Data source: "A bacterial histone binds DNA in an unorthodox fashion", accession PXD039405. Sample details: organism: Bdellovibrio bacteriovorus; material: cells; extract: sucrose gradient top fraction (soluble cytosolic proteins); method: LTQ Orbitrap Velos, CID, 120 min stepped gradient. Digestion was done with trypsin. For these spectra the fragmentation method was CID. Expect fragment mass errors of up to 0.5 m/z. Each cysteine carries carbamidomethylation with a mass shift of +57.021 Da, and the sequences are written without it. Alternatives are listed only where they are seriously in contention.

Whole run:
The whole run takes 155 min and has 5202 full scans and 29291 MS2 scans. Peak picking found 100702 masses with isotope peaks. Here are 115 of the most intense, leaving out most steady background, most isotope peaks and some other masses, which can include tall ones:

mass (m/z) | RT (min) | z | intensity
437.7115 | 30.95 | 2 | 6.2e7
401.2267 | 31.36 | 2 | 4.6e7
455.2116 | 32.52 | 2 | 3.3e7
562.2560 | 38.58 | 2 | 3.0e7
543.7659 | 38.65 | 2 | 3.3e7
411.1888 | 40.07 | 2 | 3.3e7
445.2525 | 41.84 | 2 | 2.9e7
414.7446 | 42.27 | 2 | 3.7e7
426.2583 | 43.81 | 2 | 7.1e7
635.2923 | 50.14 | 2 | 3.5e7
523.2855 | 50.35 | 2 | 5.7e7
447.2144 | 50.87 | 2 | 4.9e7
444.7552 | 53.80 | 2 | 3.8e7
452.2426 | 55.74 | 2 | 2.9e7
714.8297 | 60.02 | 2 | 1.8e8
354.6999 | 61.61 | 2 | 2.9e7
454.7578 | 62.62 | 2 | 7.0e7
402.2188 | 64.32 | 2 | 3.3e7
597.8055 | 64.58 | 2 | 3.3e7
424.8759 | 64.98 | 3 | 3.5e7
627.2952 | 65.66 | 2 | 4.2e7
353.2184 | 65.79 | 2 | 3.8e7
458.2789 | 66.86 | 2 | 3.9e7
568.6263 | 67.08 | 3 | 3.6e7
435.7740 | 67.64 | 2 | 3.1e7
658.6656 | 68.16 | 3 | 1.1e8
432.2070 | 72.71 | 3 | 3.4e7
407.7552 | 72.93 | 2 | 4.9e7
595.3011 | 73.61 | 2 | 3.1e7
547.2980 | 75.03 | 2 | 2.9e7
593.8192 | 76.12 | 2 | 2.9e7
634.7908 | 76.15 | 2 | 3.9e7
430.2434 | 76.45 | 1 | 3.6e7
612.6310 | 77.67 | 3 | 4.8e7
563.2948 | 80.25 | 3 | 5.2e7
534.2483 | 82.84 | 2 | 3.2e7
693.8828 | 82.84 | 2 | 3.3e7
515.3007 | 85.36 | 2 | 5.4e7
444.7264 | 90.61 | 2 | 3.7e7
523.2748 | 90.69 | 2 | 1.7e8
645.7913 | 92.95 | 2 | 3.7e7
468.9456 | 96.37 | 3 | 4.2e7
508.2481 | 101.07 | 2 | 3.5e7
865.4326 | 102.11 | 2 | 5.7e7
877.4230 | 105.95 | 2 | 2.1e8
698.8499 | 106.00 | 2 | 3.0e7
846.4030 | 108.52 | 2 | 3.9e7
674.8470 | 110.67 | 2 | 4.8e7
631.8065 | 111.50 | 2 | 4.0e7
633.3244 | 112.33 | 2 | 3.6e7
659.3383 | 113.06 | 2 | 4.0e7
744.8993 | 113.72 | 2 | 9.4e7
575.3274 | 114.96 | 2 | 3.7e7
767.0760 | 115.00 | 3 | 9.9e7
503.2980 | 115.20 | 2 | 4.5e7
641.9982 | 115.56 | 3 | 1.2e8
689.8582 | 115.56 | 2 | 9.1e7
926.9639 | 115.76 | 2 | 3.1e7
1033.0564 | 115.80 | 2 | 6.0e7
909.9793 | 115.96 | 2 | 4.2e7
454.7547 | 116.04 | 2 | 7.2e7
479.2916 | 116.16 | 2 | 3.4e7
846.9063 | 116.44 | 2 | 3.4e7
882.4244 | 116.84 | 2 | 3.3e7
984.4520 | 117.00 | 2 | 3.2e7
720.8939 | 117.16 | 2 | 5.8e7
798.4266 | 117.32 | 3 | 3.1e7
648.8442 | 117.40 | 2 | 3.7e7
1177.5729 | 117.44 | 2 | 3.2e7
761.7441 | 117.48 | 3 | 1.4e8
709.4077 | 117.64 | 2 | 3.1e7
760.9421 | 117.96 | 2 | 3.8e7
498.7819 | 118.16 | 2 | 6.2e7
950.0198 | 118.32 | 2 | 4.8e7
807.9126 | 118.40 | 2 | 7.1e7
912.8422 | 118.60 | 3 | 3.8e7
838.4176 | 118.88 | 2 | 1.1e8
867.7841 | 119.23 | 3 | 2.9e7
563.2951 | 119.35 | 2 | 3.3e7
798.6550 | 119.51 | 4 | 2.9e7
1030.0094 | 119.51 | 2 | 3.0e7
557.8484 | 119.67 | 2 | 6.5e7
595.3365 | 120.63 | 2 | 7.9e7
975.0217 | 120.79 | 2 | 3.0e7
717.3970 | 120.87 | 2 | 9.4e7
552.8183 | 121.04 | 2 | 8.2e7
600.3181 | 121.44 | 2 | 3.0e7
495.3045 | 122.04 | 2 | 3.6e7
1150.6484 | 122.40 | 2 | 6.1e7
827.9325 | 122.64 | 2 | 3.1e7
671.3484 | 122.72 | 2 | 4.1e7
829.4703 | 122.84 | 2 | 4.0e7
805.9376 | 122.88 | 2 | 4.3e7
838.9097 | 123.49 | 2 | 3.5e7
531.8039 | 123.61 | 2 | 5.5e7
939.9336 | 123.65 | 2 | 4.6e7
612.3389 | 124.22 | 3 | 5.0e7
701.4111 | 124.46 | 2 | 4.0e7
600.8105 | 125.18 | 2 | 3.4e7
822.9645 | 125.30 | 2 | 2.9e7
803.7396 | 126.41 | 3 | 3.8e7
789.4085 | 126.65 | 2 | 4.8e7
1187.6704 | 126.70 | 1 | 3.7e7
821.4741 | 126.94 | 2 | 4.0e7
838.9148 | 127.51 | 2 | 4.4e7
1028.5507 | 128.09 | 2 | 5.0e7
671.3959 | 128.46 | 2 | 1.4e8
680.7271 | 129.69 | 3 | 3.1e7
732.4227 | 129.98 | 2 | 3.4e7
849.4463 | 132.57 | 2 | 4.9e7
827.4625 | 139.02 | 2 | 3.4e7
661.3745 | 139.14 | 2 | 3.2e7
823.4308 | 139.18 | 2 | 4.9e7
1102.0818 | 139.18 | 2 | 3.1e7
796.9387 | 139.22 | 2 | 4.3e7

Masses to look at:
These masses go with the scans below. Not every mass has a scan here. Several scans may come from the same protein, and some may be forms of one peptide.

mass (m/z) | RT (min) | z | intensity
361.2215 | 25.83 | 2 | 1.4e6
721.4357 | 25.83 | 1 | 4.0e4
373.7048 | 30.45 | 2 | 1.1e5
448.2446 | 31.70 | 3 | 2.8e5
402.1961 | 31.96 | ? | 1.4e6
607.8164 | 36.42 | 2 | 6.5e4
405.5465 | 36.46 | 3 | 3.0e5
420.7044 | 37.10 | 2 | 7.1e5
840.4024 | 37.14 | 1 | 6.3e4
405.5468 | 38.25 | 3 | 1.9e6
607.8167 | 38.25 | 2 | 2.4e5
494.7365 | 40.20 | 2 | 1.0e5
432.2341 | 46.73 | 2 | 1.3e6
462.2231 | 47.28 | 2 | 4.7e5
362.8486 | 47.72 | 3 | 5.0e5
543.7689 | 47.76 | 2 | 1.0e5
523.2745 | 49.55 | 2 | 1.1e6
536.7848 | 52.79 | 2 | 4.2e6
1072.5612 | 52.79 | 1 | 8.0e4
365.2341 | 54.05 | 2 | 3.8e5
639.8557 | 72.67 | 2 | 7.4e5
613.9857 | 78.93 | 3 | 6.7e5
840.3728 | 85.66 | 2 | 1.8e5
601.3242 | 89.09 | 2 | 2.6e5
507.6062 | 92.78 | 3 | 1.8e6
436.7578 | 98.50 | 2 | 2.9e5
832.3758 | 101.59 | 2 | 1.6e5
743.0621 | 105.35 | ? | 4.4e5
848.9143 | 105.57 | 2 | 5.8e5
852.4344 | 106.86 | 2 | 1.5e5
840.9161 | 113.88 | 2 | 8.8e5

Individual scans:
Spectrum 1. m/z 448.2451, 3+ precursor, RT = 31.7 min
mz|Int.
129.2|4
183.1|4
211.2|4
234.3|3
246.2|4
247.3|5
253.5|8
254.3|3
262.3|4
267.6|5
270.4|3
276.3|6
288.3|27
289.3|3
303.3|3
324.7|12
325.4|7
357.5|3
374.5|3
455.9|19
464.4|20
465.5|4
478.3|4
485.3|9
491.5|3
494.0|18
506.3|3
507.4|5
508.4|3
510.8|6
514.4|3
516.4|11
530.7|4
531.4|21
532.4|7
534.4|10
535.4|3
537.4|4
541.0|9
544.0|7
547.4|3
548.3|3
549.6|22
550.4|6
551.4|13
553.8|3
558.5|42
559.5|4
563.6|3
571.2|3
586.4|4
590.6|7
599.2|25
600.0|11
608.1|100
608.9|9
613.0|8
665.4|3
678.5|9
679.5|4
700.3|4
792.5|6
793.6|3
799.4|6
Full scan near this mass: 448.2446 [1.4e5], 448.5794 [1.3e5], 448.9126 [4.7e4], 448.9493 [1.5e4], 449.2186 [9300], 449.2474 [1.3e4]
Best candidate: KVEGHNFDIRK
Probability correct: 0.99
From: Protein translocase subunit SecA (secA, Q6MR29)
Ion assignments:
303.3	y2
324.7	b6-NH3(2+) or b6-H2O(2+)
464.4	b8(2+)
494.0	y8(2+)
531.4	y4
532.4	y4 iso1
551.4	b5
558.5	y9(2+)
599.2	b10(2+) or y10-H2O(2+)
608.1	y10(2+)
665.4	b6
678.5	y5
679.5	y5 iso1
792.5	y6
793.6	y6 iso1

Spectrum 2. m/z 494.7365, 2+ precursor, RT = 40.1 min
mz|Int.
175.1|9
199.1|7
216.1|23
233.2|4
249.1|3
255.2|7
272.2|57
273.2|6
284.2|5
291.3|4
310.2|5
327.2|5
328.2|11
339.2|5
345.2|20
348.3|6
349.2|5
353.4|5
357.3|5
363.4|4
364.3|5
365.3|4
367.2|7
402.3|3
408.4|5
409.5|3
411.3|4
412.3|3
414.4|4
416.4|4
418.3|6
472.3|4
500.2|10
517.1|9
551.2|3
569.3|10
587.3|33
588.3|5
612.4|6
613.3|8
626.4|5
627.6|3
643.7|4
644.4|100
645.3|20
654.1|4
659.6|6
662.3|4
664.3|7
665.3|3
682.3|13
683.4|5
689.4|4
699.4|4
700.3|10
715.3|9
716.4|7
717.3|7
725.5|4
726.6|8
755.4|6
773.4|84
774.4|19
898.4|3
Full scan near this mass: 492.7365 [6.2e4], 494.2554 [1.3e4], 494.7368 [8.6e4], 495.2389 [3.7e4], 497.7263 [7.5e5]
Best candidate: TNEGDSLPR
Probability correct: 0.99
From: Putative phosphodiesterase (glpQ, Q6MN75)
Ion assignments:
175.1	y1
199.1	b2-NH3
216.1	b2
255.2	y2-NH3
272.2	y2
327.2	b3-H2O
328.2	b3-NH3
345.2	b3
367.2	y3-H2O
402.3	b4
472.3	y4
500.2	b5-NH3
517.1	b5
569.3	y5-H2O
587.3	y5
588.3	y5 iso1
626.4	y6-H2O
644.4	y6
645.3	y6 iso1
699.4	b7-H2O
700.3	b7-NH3
717.3	b7
755.4	y7-H2O
773.4	y7
774.4	y7 iso1

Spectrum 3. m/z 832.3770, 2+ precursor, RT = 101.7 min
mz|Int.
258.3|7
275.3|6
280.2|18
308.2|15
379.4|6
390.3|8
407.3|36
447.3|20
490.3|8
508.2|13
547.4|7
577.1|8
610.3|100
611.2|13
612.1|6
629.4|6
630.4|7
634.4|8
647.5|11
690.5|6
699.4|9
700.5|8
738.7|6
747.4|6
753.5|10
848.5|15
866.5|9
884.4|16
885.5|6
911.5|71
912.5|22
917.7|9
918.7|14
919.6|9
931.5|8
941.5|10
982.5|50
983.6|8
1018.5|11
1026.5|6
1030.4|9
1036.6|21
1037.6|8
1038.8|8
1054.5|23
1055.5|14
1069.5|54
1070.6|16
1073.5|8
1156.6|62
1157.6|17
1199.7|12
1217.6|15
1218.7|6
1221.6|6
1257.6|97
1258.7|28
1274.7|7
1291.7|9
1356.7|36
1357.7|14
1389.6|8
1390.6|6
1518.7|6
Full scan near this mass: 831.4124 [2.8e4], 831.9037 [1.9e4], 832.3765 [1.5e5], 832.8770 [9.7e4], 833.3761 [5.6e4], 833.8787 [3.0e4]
Best candidate: CFVTSSAMGIYGDQK
Probability correct: 0.99
From: Cell division inhibitor SULA (sulA, Q6ML18)
Ion assignments:
258.3	y2-NH3
275.3	y2
280.2	a2
308.2	b2
390.3	y3
407.3	b3
447.3	y4
490.3	b4-H2O
508.2	b4
610.3	y5
611.2	y5 iso1
629.4	y12(2+)
753.5	b7
884.4	b8
885.5	b8 iso1
911.5	y8
912.5	y8 iso1
941.5	b9
982.5	y9
983.6	y9 iso1
1026.5	a10
1036.6	b10-H2O
1037.6	b10-H2O iso1
1054.5	b10
1055.5	b10 iso1
1069.5	y10
1070.6	y10 iso1
1156.6	y11
1157.6	y11 iso1
1199.7	b11-H2O
1217.6	b11
1218.7	b11 iso1
1257.6	y12
1258.7	y12 iso1
1274.7	b12
1356.7	y13
1357.7	y13 iso1
1389.6	b13
1390.6	b13 iso1

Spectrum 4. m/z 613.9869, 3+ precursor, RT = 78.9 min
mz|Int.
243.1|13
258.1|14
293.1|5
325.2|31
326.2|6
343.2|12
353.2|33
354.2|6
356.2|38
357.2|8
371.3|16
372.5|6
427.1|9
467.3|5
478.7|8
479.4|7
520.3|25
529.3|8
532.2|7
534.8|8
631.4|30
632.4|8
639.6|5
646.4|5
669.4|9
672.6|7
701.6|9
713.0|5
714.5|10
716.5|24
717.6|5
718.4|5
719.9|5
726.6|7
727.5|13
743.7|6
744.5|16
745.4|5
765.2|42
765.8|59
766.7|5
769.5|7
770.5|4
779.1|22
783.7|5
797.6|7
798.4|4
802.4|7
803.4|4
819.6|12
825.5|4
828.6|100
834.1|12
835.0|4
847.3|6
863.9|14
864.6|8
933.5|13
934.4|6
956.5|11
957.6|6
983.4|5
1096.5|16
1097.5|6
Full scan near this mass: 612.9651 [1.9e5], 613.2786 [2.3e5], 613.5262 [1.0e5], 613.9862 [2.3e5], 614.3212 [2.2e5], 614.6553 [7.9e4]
Best candidate: IAVEGHTDSDAIQSGLVK
Probability correct: 0.99
From: Flagellar motor protein MotB (motB, Q6MIX5)
Ion assignments:
631.4	y6
632.4	y6 iso1
669.4	b13(2+)
713.0	b14(2+)
714.5	y14(2+)
727.5	y7-NH3
744.5	y7
745.4	y7 iso1
779.1	y15(2+)
819.6	y16-H2O(2+)
828.6	y16(2+)
863.9	y17(2+)
1096.5	b11
1097.5	b11 iso1

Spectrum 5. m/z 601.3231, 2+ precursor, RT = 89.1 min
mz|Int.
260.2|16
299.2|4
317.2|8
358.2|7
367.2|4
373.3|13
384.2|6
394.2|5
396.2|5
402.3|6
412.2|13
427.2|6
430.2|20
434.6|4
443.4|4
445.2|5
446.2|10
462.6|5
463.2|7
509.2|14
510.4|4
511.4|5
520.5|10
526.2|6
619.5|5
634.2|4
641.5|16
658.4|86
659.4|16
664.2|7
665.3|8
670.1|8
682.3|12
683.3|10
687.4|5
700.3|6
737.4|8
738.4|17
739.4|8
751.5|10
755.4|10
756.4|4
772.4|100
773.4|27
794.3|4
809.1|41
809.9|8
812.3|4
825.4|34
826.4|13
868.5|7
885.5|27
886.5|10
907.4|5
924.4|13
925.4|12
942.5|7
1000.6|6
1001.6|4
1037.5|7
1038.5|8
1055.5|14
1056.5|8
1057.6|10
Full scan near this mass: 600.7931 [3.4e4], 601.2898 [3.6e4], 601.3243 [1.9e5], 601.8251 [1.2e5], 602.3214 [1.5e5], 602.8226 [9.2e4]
Best candidate: GSGDLNGVEIIK
Probability correct: 0.99
From: Flagellar motor protein MotB (motB, Q6MIX5)
Ion assignments:
260.2	y2
299.2	b4-H2O
317.2	b4
373.3	y3
402.3	a5
412.2	b5-H2O
430.2	b5
443.4	y8(2+)
526.2	b6-H2O
658.4	y6
659.4	y6 iso1
682.3	b8-H2O
700.3	b8
755.4	y7-NH3
756.4	y7-NH3 iso1
772.4	y7
773.4	y7 iso1
812.3	b9-NH3
868.5	y8-NH3
885.5	y8
886.5	y8 iso1
924.4	b10-H2O
942.5	b10
1000.6	y9
1001.6	y9 iso1
1037.5	b11-H2O
1038.5	b11-NH3
1055.5	b11
1056.5	b11 iso1
1057.6	y10

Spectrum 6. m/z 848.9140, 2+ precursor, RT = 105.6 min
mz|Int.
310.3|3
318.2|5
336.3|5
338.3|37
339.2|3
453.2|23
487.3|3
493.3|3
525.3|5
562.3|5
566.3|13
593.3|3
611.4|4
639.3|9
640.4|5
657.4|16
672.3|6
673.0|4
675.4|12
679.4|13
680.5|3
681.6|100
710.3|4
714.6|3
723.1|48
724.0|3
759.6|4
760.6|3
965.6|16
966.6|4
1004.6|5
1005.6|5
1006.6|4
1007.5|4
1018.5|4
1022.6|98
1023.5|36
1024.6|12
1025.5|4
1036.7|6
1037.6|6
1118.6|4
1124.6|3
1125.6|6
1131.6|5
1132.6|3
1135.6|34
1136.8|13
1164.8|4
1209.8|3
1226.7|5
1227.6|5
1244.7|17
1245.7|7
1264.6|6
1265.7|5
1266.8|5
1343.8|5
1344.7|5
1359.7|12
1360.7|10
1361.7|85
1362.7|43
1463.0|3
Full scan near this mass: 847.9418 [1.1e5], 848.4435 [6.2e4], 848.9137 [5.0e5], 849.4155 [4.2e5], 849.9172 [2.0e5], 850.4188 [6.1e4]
Best candidate: M[Oxidation]STPEIGQGTLIDYR
Probability correct: 0.99
From: Cell division inhibitor SULA (sulA, Q6ML18)
Ion assignments:
318.2	b3-H2O
336.3	b3
338.3	y2
453.2	y3
562.3	b5
566.3	y4
657.4	b6-H2O
675.4	b6
679.4	y5
680.5	y5 iso1
681.6	y12(2+)
723.1	y13-H2O(2+)
965.6	y8
966.6	y8 iso1
1004.6	y9-H2O
1018.5	b10
1022.6	y9
1023.5	y9 iso1
1118.6	y10-NH3
1131.6	b11
1132.6	b11 iso1
1135.6	y10
1136.8	y10 iso1
1226.7	b12-H2O
1244.7	b12
1245.7	b12 iso1
1264.6	y11
1265.7	y11 iso1
1343.8	y12-H2O
1359.7	b13
1360.7	b13 iso1
1361.7	y12
1362.7	y12 iso1

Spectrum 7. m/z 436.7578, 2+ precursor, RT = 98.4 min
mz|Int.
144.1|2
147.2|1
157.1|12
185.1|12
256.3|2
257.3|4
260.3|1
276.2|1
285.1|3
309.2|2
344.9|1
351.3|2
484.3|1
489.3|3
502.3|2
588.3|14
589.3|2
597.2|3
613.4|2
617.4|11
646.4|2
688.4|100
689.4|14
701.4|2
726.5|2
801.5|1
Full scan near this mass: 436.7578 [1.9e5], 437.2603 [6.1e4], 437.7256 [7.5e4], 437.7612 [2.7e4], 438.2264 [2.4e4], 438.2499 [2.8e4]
Best candidate: ALADLLEK
Probability correct: 0.99
From: Putative phosphodiesterase (glpQ, Q6MN75)
Ion assignments:
157.1	a2
185.1	b2
309.2	y5(2+)
617.4	y5
688.4	y6
689.4	y6 iso1
726.5	b7

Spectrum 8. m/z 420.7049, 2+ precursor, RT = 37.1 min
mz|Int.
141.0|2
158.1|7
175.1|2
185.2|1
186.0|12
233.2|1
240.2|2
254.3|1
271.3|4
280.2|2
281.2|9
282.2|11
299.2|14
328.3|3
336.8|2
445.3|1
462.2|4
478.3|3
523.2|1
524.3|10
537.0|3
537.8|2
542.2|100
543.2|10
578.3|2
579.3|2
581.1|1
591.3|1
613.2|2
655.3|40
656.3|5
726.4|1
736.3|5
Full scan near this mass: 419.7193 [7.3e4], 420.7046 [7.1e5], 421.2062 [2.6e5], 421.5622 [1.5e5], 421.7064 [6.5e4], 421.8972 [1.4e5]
Best candidate: NAIYGM[Oxidation]R
Probability correct: 0.99
From: Protein translocase subunit SecA (secA, Q6MR29)
Ion assignments:
175.1	y1
186.0	b2
281.2	b3-H2O
282.2	b3-NH3
299.2	b3
328.3	y5(2+)
462.2	b4
542.2	y4
543.2	y4 iso1
655.3	y5
656.3	y5 iso1

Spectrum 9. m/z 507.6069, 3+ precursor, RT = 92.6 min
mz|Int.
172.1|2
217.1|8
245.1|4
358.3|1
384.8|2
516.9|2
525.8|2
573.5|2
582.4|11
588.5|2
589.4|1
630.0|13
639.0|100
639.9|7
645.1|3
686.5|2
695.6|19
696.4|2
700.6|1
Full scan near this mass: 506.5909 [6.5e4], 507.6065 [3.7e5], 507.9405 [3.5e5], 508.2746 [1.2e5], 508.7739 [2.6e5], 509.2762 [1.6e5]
Best candidate: MILLQSIDHHWK
Probability correct: 0.90
From: Protein translocase subunit SecA (secA, Q6MR29)
Ion assignments:
217.1	a2
245.1	b2
358.3	b3
516.9	y8-H2O(2+)
525.8	y8(2+)
582.4	y9(2+) or b5-NH3
630.0	y10-H2O(2+)
639.0	y10(2+)
686.5	b6
695.6	y11(2+)

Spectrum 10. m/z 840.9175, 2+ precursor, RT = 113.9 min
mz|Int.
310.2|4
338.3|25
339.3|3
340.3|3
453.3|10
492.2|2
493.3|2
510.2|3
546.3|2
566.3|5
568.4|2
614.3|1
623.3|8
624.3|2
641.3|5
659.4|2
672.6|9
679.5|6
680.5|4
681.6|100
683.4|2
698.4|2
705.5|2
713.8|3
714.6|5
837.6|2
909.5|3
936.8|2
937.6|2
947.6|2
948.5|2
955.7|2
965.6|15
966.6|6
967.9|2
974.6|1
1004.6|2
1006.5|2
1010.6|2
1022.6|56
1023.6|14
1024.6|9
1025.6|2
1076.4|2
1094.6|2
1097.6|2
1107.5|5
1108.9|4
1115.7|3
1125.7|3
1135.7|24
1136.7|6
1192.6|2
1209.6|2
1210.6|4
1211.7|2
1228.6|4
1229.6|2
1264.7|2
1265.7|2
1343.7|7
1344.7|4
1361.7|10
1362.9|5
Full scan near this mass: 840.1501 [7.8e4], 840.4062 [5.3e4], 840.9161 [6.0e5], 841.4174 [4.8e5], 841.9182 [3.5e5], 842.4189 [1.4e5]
Relative to scan 6, the neutral mass is about 15.99 Da lighter. Recurring here: that scan's y4, y5, y8, y9, y10, y11, y12 and y12(2+). Moved by the same mass: scan 6's b5 to 546.3, b6 to 659.4, b11 to 1115.7, b12 to 1228.6.
Best candidate: MSTPEIGQGTLIDYR
Probability correct: 0.99
From: Cell division inhibitor SULA (sulA, Q6ML18)
Ion assignments:
338.3	y2
453.3	y3
546.3	b5
566.3	y4
641.3	b6-H2O
659.4	b6
672.6	y12-H2O(2+)
679.5	y5
681.6	y12(2+)
837.6	y7
965.6	y8
966.6	y8 iso1
1022.6	y9
1023.6	y9 iso1
1097.6	b11-H2O
1115.7	b11
1135.7	y10
1136.7	y10 iso1
1210.6	b12-H2O
1228.6	b12
1229.6	b12 iso1
1264.7	y11
1265.7	y11 iso1
1361.7	y12
1362.9	y12 iso1

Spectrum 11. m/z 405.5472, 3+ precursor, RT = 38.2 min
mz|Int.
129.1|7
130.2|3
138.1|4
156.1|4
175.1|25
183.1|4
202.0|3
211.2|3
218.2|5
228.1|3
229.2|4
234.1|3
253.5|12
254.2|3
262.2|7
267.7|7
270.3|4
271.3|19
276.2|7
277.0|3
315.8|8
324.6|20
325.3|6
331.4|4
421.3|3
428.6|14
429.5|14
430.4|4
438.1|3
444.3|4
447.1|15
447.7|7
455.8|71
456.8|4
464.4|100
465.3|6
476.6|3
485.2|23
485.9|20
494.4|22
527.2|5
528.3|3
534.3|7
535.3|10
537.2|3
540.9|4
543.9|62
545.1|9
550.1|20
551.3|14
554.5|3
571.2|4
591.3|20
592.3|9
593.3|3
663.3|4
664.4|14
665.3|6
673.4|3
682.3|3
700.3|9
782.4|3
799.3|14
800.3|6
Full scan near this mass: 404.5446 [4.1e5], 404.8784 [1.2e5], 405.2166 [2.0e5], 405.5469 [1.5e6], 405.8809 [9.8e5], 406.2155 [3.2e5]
Against scan 1, the neutral mass is about 128.09 Da lighter. The peaks in common include that scan's b8(2+). Shifted by that mass, divided by the ion's charge: scan 1's y2 to 175.1 (y1 here), y5 to 550.1 (y4 here), y6 to 664.4 (y5 here), y9(2+) to 494.4 (y8(2+) here), y10(2+) to 543.9 (y9(2+) here).
Best candidate: KVEGHNFDIR
Probability correct: 0.99
From: Protein translocase subunit SecA (secA, Q6MR29)
Ion assignments:
175.1	y1
211.2	b2-NH3
228.1	b2
271.3	y2-NH3
464.4	b8(2+)
494.4	y8(2+)
543.9	y9(2+)
550.1	y4
664.4	y5

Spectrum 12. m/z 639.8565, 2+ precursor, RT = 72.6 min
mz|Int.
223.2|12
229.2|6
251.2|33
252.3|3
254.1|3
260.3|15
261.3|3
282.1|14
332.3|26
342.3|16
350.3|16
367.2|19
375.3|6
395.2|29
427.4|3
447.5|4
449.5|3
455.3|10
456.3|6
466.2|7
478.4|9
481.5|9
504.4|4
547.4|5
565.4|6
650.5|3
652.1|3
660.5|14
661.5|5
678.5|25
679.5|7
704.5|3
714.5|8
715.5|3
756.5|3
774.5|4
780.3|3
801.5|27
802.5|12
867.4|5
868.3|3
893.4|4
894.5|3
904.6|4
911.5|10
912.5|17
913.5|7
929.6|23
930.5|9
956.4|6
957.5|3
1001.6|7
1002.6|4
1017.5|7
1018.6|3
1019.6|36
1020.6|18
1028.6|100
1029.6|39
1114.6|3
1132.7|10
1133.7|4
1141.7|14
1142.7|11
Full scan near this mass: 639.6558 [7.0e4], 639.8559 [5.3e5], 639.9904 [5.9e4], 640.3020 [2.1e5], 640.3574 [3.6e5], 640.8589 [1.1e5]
Best candidate: HLVQSLPEDLK
Probability correct: 0.99
From: Cell division inhibitor SULA (sulA, Q6ML18)
Ion assignments:
223.2	a2
251.2	b2
260.3	y2
332.3	b3-H2O
350.3	b3
375.3	y3
478.4	b4
504.4	y4
547.4	b5-H2O
565.4	b5
650.5	a6
660.5	b6-H2O
678.5	b6
679.5	b6 iso1
714.5	y6
715.5	y6 iso1
801.5	y7
802.5	y7 iso1
904.6	b8
911.5	y8-H2O
912.5	y8-NH3
913.5	y8-NH3 iso1
929.6	y8
930.5	y8 iso1
1001.6	b9-H2O
1019.6	b9
1020.6	b9 iso1
1028.6	y9
1029.6	y9 iso1
1114.6	b10-H2O
1132.7	b10
1133.7	b10 iso1
1141.7	y10
1142.7	y10 iso1

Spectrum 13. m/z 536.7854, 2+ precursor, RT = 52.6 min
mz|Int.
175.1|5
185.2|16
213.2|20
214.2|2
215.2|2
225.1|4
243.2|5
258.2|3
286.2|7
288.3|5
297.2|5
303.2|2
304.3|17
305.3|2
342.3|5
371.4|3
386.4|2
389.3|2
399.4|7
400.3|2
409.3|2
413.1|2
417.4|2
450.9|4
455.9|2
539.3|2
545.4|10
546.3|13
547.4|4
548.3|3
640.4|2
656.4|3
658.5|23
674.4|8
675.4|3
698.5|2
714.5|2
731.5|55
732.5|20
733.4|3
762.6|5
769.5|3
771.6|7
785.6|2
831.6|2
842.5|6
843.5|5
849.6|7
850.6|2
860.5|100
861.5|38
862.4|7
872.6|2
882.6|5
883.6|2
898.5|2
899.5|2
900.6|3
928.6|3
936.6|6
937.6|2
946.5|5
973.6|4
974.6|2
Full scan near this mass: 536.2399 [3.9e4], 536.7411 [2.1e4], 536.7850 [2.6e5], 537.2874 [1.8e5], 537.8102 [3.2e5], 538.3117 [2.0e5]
Best candidate: VLEGQEIER
Probability correct: 0.99
From: Protein translocase subunit SecA (secA, Q6MR29)
Ion assignments:
175.1	y1
185.2	a2
213.2	b2
286.2	y2-H2O
304.3	y2
342.3	b3
417.4	y3
546.3	y4
547.4	y4 iso1
674.4	y5
675.4	y5 iso1
731.5	y6
732.5	y6 iso1
769.5	b7
842.5	y7-H2O
860.5	y7
861.5	y7 iso1
898.5	b8
899.5	b8 iso1
973.6	y8
974.6	y8 iso1

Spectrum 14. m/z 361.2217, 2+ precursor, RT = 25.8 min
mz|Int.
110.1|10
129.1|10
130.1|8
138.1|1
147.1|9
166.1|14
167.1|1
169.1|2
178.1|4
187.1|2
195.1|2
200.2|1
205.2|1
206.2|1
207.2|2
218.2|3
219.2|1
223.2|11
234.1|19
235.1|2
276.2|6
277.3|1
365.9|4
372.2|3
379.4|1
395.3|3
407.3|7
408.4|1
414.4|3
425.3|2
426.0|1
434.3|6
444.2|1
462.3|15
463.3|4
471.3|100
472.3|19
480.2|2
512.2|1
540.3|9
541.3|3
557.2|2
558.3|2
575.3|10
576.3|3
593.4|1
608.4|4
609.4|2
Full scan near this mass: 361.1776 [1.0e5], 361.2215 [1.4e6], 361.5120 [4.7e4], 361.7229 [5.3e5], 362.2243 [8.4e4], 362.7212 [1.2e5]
Best candidate: IHGVPAK
Probability correct: 0.99
From: Cell division inhibitor SULA (sulA, Q6ML18)
Ion assignments:
110.1	imm. H
129.1	y1-H2O
147.1	y1
218.2	y2
223.2	a2
234.1	b2-NH3
407.3	b4
408.4	b4 iso1
414.4	y4
471.3	y5
472.3	y5 iso1
575.3	b6
576.3	b6 iso1
608.4	y6
609.4	y6 iso1

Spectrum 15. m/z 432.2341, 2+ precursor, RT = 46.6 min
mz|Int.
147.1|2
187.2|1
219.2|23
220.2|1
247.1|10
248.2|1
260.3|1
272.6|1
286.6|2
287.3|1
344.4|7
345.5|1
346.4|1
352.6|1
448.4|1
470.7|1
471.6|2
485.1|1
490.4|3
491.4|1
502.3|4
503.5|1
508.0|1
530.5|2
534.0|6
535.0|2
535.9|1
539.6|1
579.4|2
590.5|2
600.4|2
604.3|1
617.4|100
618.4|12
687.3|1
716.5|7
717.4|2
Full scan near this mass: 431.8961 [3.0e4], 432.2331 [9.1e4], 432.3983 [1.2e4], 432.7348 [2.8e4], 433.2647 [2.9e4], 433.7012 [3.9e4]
Best candidate: FVDNQLK
Probability correct: 0.99
From: Cell division inhibitor SULA (sulA, Q6ML18)
Ion assignments:
219.2	a2
247.1	b2
502.3	y4
503.5	y4 iso1
617.4	y5
618.4	y5 iso1
716.5	y6
717.4	b6

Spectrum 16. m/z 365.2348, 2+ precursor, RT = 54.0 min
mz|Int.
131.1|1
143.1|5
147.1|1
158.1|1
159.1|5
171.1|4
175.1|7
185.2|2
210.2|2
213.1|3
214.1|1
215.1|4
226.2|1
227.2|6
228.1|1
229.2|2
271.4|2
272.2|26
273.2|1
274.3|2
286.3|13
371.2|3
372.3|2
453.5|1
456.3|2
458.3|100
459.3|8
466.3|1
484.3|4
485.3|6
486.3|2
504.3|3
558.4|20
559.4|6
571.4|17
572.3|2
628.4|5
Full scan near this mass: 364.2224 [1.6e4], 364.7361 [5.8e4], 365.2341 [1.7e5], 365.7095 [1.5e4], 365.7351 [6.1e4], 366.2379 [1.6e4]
Best candidate: TGIVLAR
Probability correct: 0.99
From: Cell division inhibitor SULA (sulA, Q6ML18)
Ion assignments:
159.1	b2
175.1	y1
229.2	y2-NH3
272.2	b3
286.3	y5(2+)
371.2	b4
458.3	y4
459.3	y4 iso1
484.3	b5
571.4	y5
572.3	y5 iso1
628.4	y6

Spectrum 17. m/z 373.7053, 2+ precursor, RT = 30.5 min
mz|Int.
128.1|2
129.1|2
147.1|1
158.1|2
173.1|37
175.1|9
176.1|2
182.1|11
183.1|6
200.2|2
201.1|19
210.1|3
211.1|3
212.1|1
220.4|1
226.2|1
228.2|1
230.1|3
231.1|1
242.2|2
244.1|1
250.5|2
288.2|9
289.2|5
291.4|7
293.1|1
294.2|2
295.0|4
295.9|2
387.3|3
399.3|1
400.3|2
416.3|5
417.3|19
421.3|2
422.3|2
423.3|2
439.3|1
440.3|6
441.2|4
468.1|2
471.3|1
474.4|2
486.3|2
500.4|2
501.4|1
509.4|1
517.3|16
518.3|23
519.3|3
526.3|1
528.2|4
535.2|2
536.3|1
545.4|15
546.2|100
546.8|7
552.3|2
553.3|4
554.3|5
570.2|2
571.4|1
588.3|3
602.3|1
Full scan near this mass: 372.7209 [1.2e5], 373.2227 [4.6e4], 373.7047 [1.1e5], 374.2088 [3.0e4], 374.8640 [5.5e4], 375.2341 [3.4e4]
Best candidate: SIEGVNK
Probability correct: 0.80
Competing matches: none of these, 0.20
From: Flagellar motor protein MotB (motB, Q6MIX5), if the peptide is right
Ion assignments:
173.1	a2
201.1	b2
387.3	b4
417.3	y4
528.2	y5-H2O
546.2	y5

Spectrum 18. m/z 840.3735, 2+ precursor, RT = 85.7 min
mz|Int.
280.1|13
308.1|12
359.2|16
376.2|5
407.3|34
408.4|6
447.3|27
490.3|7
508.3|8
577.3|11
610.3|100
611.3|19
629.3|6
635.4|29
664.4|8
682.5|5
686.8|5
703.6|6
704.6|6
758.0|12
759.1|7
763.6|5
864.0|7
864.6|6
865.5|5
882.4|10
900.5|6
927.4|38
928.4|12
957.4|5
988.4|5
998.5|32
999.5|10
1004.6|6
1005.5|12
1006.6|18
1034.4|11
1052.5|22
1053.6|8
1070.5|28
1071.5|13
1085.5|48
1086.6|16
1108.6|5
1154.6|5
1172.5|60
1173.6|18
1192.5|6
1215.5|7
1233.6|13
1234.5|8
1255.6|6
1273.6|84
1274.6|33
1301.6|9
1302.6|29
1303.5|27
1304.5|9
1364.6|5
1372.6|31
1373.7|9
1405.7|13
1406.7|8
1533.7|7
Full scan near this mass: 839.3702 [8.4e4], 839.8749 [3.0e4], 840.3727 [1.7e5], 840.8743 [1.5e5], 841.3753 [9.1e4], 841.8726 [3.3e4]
Relative to scan 3, the neutral mass is about 15.99 Da heavier. Shared peaks include scan 3's b2, b3, b4, y4 and y5. Moved by the same mass: scan 3's b8 to 900.5, b9 to 957.4, b10 to 1070.5, b11 to 1233.6, b13 to 1405.7.
Best candidate: CFVTSSAM[Oxidation]GIYGDQK
Probability correct: 0.99
From: Cell division inhibitor SULA (sulA, Q6ML18)
Ion assignments:
280.1	a2
308.1	b2
407.3	b3
408.4	b3 iso1
447.3	y4
490.3	b4-H2O
508.3	b4
577.3	b5-H2O
610.3	y5
611.3	y5 iso1
664.4	b6-H2O
682.5	b6
686.8	y13(2+)
882.4	b8-H2O
900.5	b8
927.4	y8
928.4	y8 iso1
957.4	b9
998.5	y9
999.5	y9 iso1
1052.5	b10-H2O
1053.6	b10-H2O iso1
1070.5	b10
1071.5	b10 iso1
1085.5	y10
1086.6	y10 iso1
1154.6	y11-H2O
1172.5	y11
1173.6	y11 iso1
1215.5	b11-H2O
1233.6	b11
1234.5	b11 iso1
1255.6	y12-H2O
1273.6	y12
1274.6	y12 iso1
1372.6	y13
1373.7	y13 iso1
1405.7	b13
1406.7	b13 iso1
1533.7	b14

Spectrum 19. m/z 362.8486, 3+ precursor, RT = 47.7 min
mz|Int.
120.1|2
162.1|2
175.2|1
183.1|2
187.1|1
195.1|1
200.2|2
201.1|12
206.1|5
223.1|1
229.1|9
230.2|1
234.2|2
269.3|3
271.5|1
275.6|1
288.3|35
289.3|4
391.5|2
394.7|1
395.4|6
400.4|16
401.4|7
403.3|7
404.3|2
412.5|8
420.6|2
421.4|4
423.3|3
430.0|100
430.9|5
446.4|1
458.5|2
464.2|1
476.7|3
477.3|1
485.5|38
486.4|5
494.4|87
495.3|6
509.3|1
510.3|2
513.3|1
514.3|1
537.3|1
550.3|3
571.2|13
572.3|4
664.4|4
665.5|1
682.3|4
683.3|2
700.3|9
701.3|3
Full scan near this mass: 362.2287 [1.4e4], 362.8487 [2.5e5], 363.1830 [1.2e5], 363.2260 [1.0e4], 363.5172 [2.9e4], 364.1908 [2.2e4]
Compared with scan 11, the neutral mass is about 128.10 Da lighter. Recurring here: scan 11's y4, y5 and y8(2+). Moved by the same mass, divided by the ion's charge: that scan's b8(2+) to 400.4 (b7(2+) here).
Best candidate: VEGHNFDIR
Probability correct: 0.99
From: Protein translocase subunit SecA (secA, Q6MR29)
Ion assignments:
201.1	a2
229.1	b2
269.3	b5(2+)
288.3	y2
400.4	b7(2+)
403.3	y3
404.3	y3 iso1
423.3	b4
430.0	y7(2+)
485.5	y8-H2O(2+)
494.4	y8(2+)
550.3	y4
664.4	y5
665.5	y5 iso1

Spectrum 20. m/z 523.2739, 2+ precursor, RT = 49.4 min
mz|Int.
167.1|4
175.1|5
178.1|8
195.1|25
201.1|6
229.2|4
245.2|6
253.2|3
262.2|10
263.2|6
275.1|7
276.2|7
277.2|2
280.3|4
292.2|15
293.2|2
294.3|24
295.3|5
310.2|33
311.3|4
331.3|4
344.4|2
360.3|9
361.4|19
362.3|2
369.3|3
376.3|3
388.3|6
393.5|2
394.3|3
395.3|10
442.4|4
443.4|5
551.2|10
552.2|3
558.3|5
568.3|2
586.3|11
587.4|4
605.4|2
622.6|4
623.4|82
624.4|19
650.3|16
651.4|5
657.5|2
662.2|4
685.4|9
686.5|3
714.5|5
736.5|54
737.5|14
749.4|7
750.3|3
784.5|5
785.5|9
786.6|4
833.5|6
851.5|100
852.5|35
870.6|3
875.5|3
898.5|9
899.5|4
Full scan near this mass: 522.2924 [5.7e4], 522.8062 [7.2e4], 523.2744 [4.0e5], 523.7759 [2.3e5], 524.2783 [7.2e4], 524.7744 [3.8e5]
Best candidate: GHDLYVVSR
Probability correct: 0.99
From: Cell division inhibitor SULA (sulA, Q6ML18)
Ion assignments:
167.1	a2
175.1	y1
178.1	b2-NH3
195.1	b2
245.2	y2-NH3
262.2	y2
292.2	b3-H2O
310.2	b3
361.4	y3
362.3	y3 iso1
395.3	a4
442.4	y4-H2O
443.4	y4-NH3
558.3	a5
568.3	b5-H2O
586.3	b5
587.4	b5 iso1
605.4	y5-H2O
623.4	y5
624.4	y5 iso1
685.4	b6
686.5	b6 iso1
736.5	y6
737.5	y6 iso1
784.5	b7
833.5	y7-H2O
851.5	y7
852.5	y7 iso1

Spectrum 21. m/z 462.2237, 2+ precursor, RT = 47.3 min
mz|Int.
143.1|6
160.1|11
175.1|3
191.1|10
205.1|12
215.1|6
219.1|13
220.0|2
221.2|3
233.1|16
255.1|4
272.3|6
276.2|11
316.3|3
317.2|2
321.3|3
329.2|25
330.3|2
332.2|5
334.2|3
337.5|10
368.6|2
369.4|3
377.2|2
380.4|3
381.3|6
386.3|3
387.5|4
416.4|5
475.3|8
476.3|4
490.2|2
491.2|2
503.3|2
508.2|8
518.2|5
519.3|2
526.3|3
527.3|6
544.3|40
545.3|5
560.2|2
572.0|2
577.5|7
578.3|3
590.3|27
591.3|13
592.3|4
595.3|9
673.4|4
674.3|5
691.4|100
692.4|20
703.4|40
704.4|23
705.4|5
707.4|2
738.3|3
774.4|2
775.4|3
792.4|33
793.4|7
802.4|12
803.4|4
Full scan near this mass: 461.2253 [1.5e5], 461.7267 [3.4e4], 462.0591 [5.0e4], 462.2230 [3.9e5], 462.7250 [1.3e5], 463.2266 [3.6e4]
Best candidate: MTFQSGPR
Probability correct: 0.99
From: Protein translocase subunit SecA (secA, Q6MR29)
Ion assignments:
175.1	y1
205.1	a2
215.1	b2-H2O
233.1	b2
272.3	y2
329.2	y3
490.2	b4-H2O
508.2	b4
526.3	y5-H2O
527.3	y5-NH3
544.3	y5
545.3	y5 iso1
595.3	b5
673.4	y6-H2O
674.3	y6-NH3
691.4	y6
692.4	y6 iso1
774.4	y7-H2O
775.4	y7-NH3
792.4	y7
793.4	y7 iso1

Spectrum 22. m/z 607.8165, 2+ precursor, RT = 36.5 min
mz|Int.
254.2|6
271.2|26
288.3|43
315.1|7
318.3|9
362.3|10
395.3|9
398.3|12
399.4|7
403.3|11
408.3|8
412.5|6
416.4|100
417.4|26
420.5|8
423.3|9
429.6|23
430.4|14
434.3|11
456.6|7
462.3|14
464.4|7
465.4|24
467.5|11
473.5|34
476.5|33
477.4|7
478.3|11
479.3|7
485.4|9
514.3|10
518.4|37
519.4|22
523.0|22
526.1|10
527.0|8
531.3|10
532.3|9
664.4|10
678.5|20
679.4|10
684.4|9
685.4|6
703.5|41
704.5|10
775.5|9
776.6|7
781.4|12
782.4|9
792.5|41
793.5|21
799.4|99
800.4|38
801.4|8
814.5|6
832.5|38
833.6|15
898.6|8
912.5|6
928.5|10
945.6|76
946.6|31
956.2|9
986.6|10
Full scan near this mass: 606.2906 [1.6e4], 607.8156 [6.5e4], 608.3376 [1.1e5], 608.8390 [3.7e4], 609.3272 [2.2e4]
Compared with scan 19, the neutral mass is about 128.09 Da heavier. Recurring here: that scan's b4. Moved by the same mass: that scan's y2 to 416.4 (y3 here), y3 to 531.3 (y4 here), y4 to 678.5 (y5 here), y5 to 792.5 (y6 here).
Best candidate: VEGHNFDIRK
Probability correct: 0.99
From: Protein translocase subunit SecA (secA, Q6MR29)
Ion assignments:
395.3	a4
398.3	y3-H2O
416.4	y3
417.4	y3 iso1
423.3	b4
465.4	y7(2+)
514.3	y4-NH3
531.3	y4
678.5	y5
679.4	y5 iso1
684.4	b6
775.5	y6-NH3
781.4	b7-H2O
792.5	y6
793.5	y6 iso1
799.4	b7
800.4	b7 iso1
986.6	y8

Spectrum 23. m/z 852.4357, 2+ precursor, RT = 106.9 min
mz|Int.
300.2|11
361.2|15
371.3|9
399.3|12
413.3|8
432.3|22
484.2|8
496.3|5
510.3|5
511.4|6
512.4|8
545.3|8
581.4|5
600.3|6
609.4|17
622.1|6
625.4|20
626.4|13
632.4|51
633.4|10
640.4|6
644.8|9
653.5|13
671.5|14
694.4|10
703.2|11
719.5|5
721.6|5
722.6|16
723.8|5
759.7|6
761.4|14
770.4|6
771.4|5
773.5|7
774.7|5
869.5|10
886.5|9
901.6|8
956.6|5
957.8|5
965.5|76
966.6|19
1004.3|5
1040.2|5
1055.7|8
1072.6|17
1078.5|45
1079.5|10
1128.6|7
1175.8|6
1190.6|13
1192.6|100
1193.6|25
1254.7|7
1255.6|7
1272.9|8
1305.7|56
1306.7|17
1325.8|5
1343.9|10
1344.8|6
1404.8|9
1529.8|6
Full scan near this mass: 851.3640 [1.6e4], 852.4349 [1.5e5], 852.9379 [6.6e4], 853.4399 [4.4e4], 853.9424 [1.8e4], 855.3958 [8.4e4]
Best candidate: VEAVINLM[Oxidation]GESIAGER
Probability correct: 0.99
From: Cell division inhibitor SULA (sulA, Q6ML18)
Ion assignments:
300.2	b3
361.2	y3
371.3	a4
399.3	b4
432.3	y4
512.4	b5
545.3	y5
609.4	b6-NH3
626.4	b6
632.4	y6
633.4	y6 iso1
653.5	y12(2+)
703.2	y13(2+)
721.6	b7-H2O
722.6	b7-NH3
723.8	b7-NH3 iso1
761.4	y7
869.5	b8-NH3
886.5	b8
965.5	y9
966.6	y9 iso1
1072.6	b10
1078.5	y10
1079.5	y10 iso1
1192.6	y11
1193.6	y11 iso1
1254.7	b12-H2O
1305.7	y12
1306.7	y12 iso1
1325.8	b13-H2O
1343.9	b13
1344.8	b13 iso1
1404.8	y13
1529.8	b15

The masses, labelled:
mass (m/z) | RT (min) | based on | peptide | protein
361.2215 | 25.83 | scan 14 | IHGVPAK | sulA
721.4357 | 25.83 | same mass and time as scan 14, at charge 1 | IHGVPAK | sulA
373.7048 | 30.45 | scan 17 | SIEGVNK (uncertain) | motB, if the peptide is right
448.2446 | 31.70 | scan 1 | KVEGHNFDIRK | secA
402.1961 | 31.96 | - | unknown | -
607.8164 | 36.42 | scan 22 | VEGHNFDIRK | secA
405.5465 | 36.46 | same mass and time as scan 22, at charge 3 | VEGHNFDIRK | secA
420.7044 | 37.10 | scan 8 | NAIYGM[Oxidation]R | secA
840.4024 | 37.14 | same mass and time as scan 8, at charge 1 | NAIYGM[Oxidation]R | secA
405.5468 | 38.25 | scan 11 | KVEGHNFDIR | secA
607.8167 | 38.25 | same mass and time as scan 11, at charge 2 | KVEGHNFDIR | secA
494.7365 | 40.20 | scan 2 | TNEGDSLPR | glpQ
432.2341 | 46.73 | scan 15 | FVDNQLK | sulA
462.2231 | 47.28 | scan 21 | MTFQSGPR | secA
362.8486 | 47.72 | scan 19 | VEGHNFDIR | secA
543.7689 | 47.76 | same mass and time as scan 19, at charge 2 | VEGHNFDIR | secA
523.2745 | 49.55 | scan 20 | GHDLYVVSR | sulA
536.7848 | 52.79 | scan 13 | VLEGQEIER | secA
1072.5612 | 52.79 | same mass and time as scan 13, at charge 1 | VLEGQEIER | secA
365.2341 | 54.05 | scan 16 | TGIVLAR | sulA
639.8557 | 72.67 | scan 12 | HLVQSLPEDLK | sulA
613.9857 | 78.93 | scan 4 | IAVEGHTDSDAIQSGLVK | motB
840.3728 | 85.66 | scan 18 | CFVTSSAM[Oxidation]GIYGDQK | sulA
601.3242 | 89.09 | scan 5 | GSGDLNGVEIIK | motB
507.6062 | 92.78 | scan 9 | MILLQSIDHHWK | secA
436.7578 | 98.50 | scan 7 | ALADLLEK | glpQ
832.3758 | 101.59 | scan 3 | CFVTSSAMGIYGDQK | sulA
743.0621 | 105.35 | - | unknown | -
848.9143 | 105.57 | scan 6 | M[Oxidation]STPEIGQGTLIDYR | sulA
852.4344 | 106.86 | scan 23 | VEAVINLM[Oxidation]GESIAGER | sulA
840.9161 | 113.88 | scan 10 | MSTPEIGQGTLIDYR | sulA

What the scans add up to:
- Scans 1, 8, 9, 11, 13, 19, 21 and 22: 8 peptides of Protein translocase subunit SecA (secA, Q6MR29). These scans cover residues 620-630, 644-650, 653-661, 746-757 and 861-868 of its 889 residues.
- Scans 2 and 7: 2 peptides of Putative phosphodiesterase (glpQ, Q6MN75). These scans cover residues 73-81 and 108-115 of its 222 residues.
- Scans 3, 6, 10, 12, 14, 15, 16, 18, 20 and 23: 8 peptides of Cell division inhibitor SULA (sulA, Q6ML18). These scans cover residues 24-32, 65-80, 99-124, 162-168, 344-358, 361-367 and 381-387 of its 456 residues.
- Scans 4 and 5: 2 peptides of Flagellar motor protein MotB (motB, Q6MIX5). These scans cover residues 89-100 and 147-164 of its 319 residues. Scan 17 may belong here too.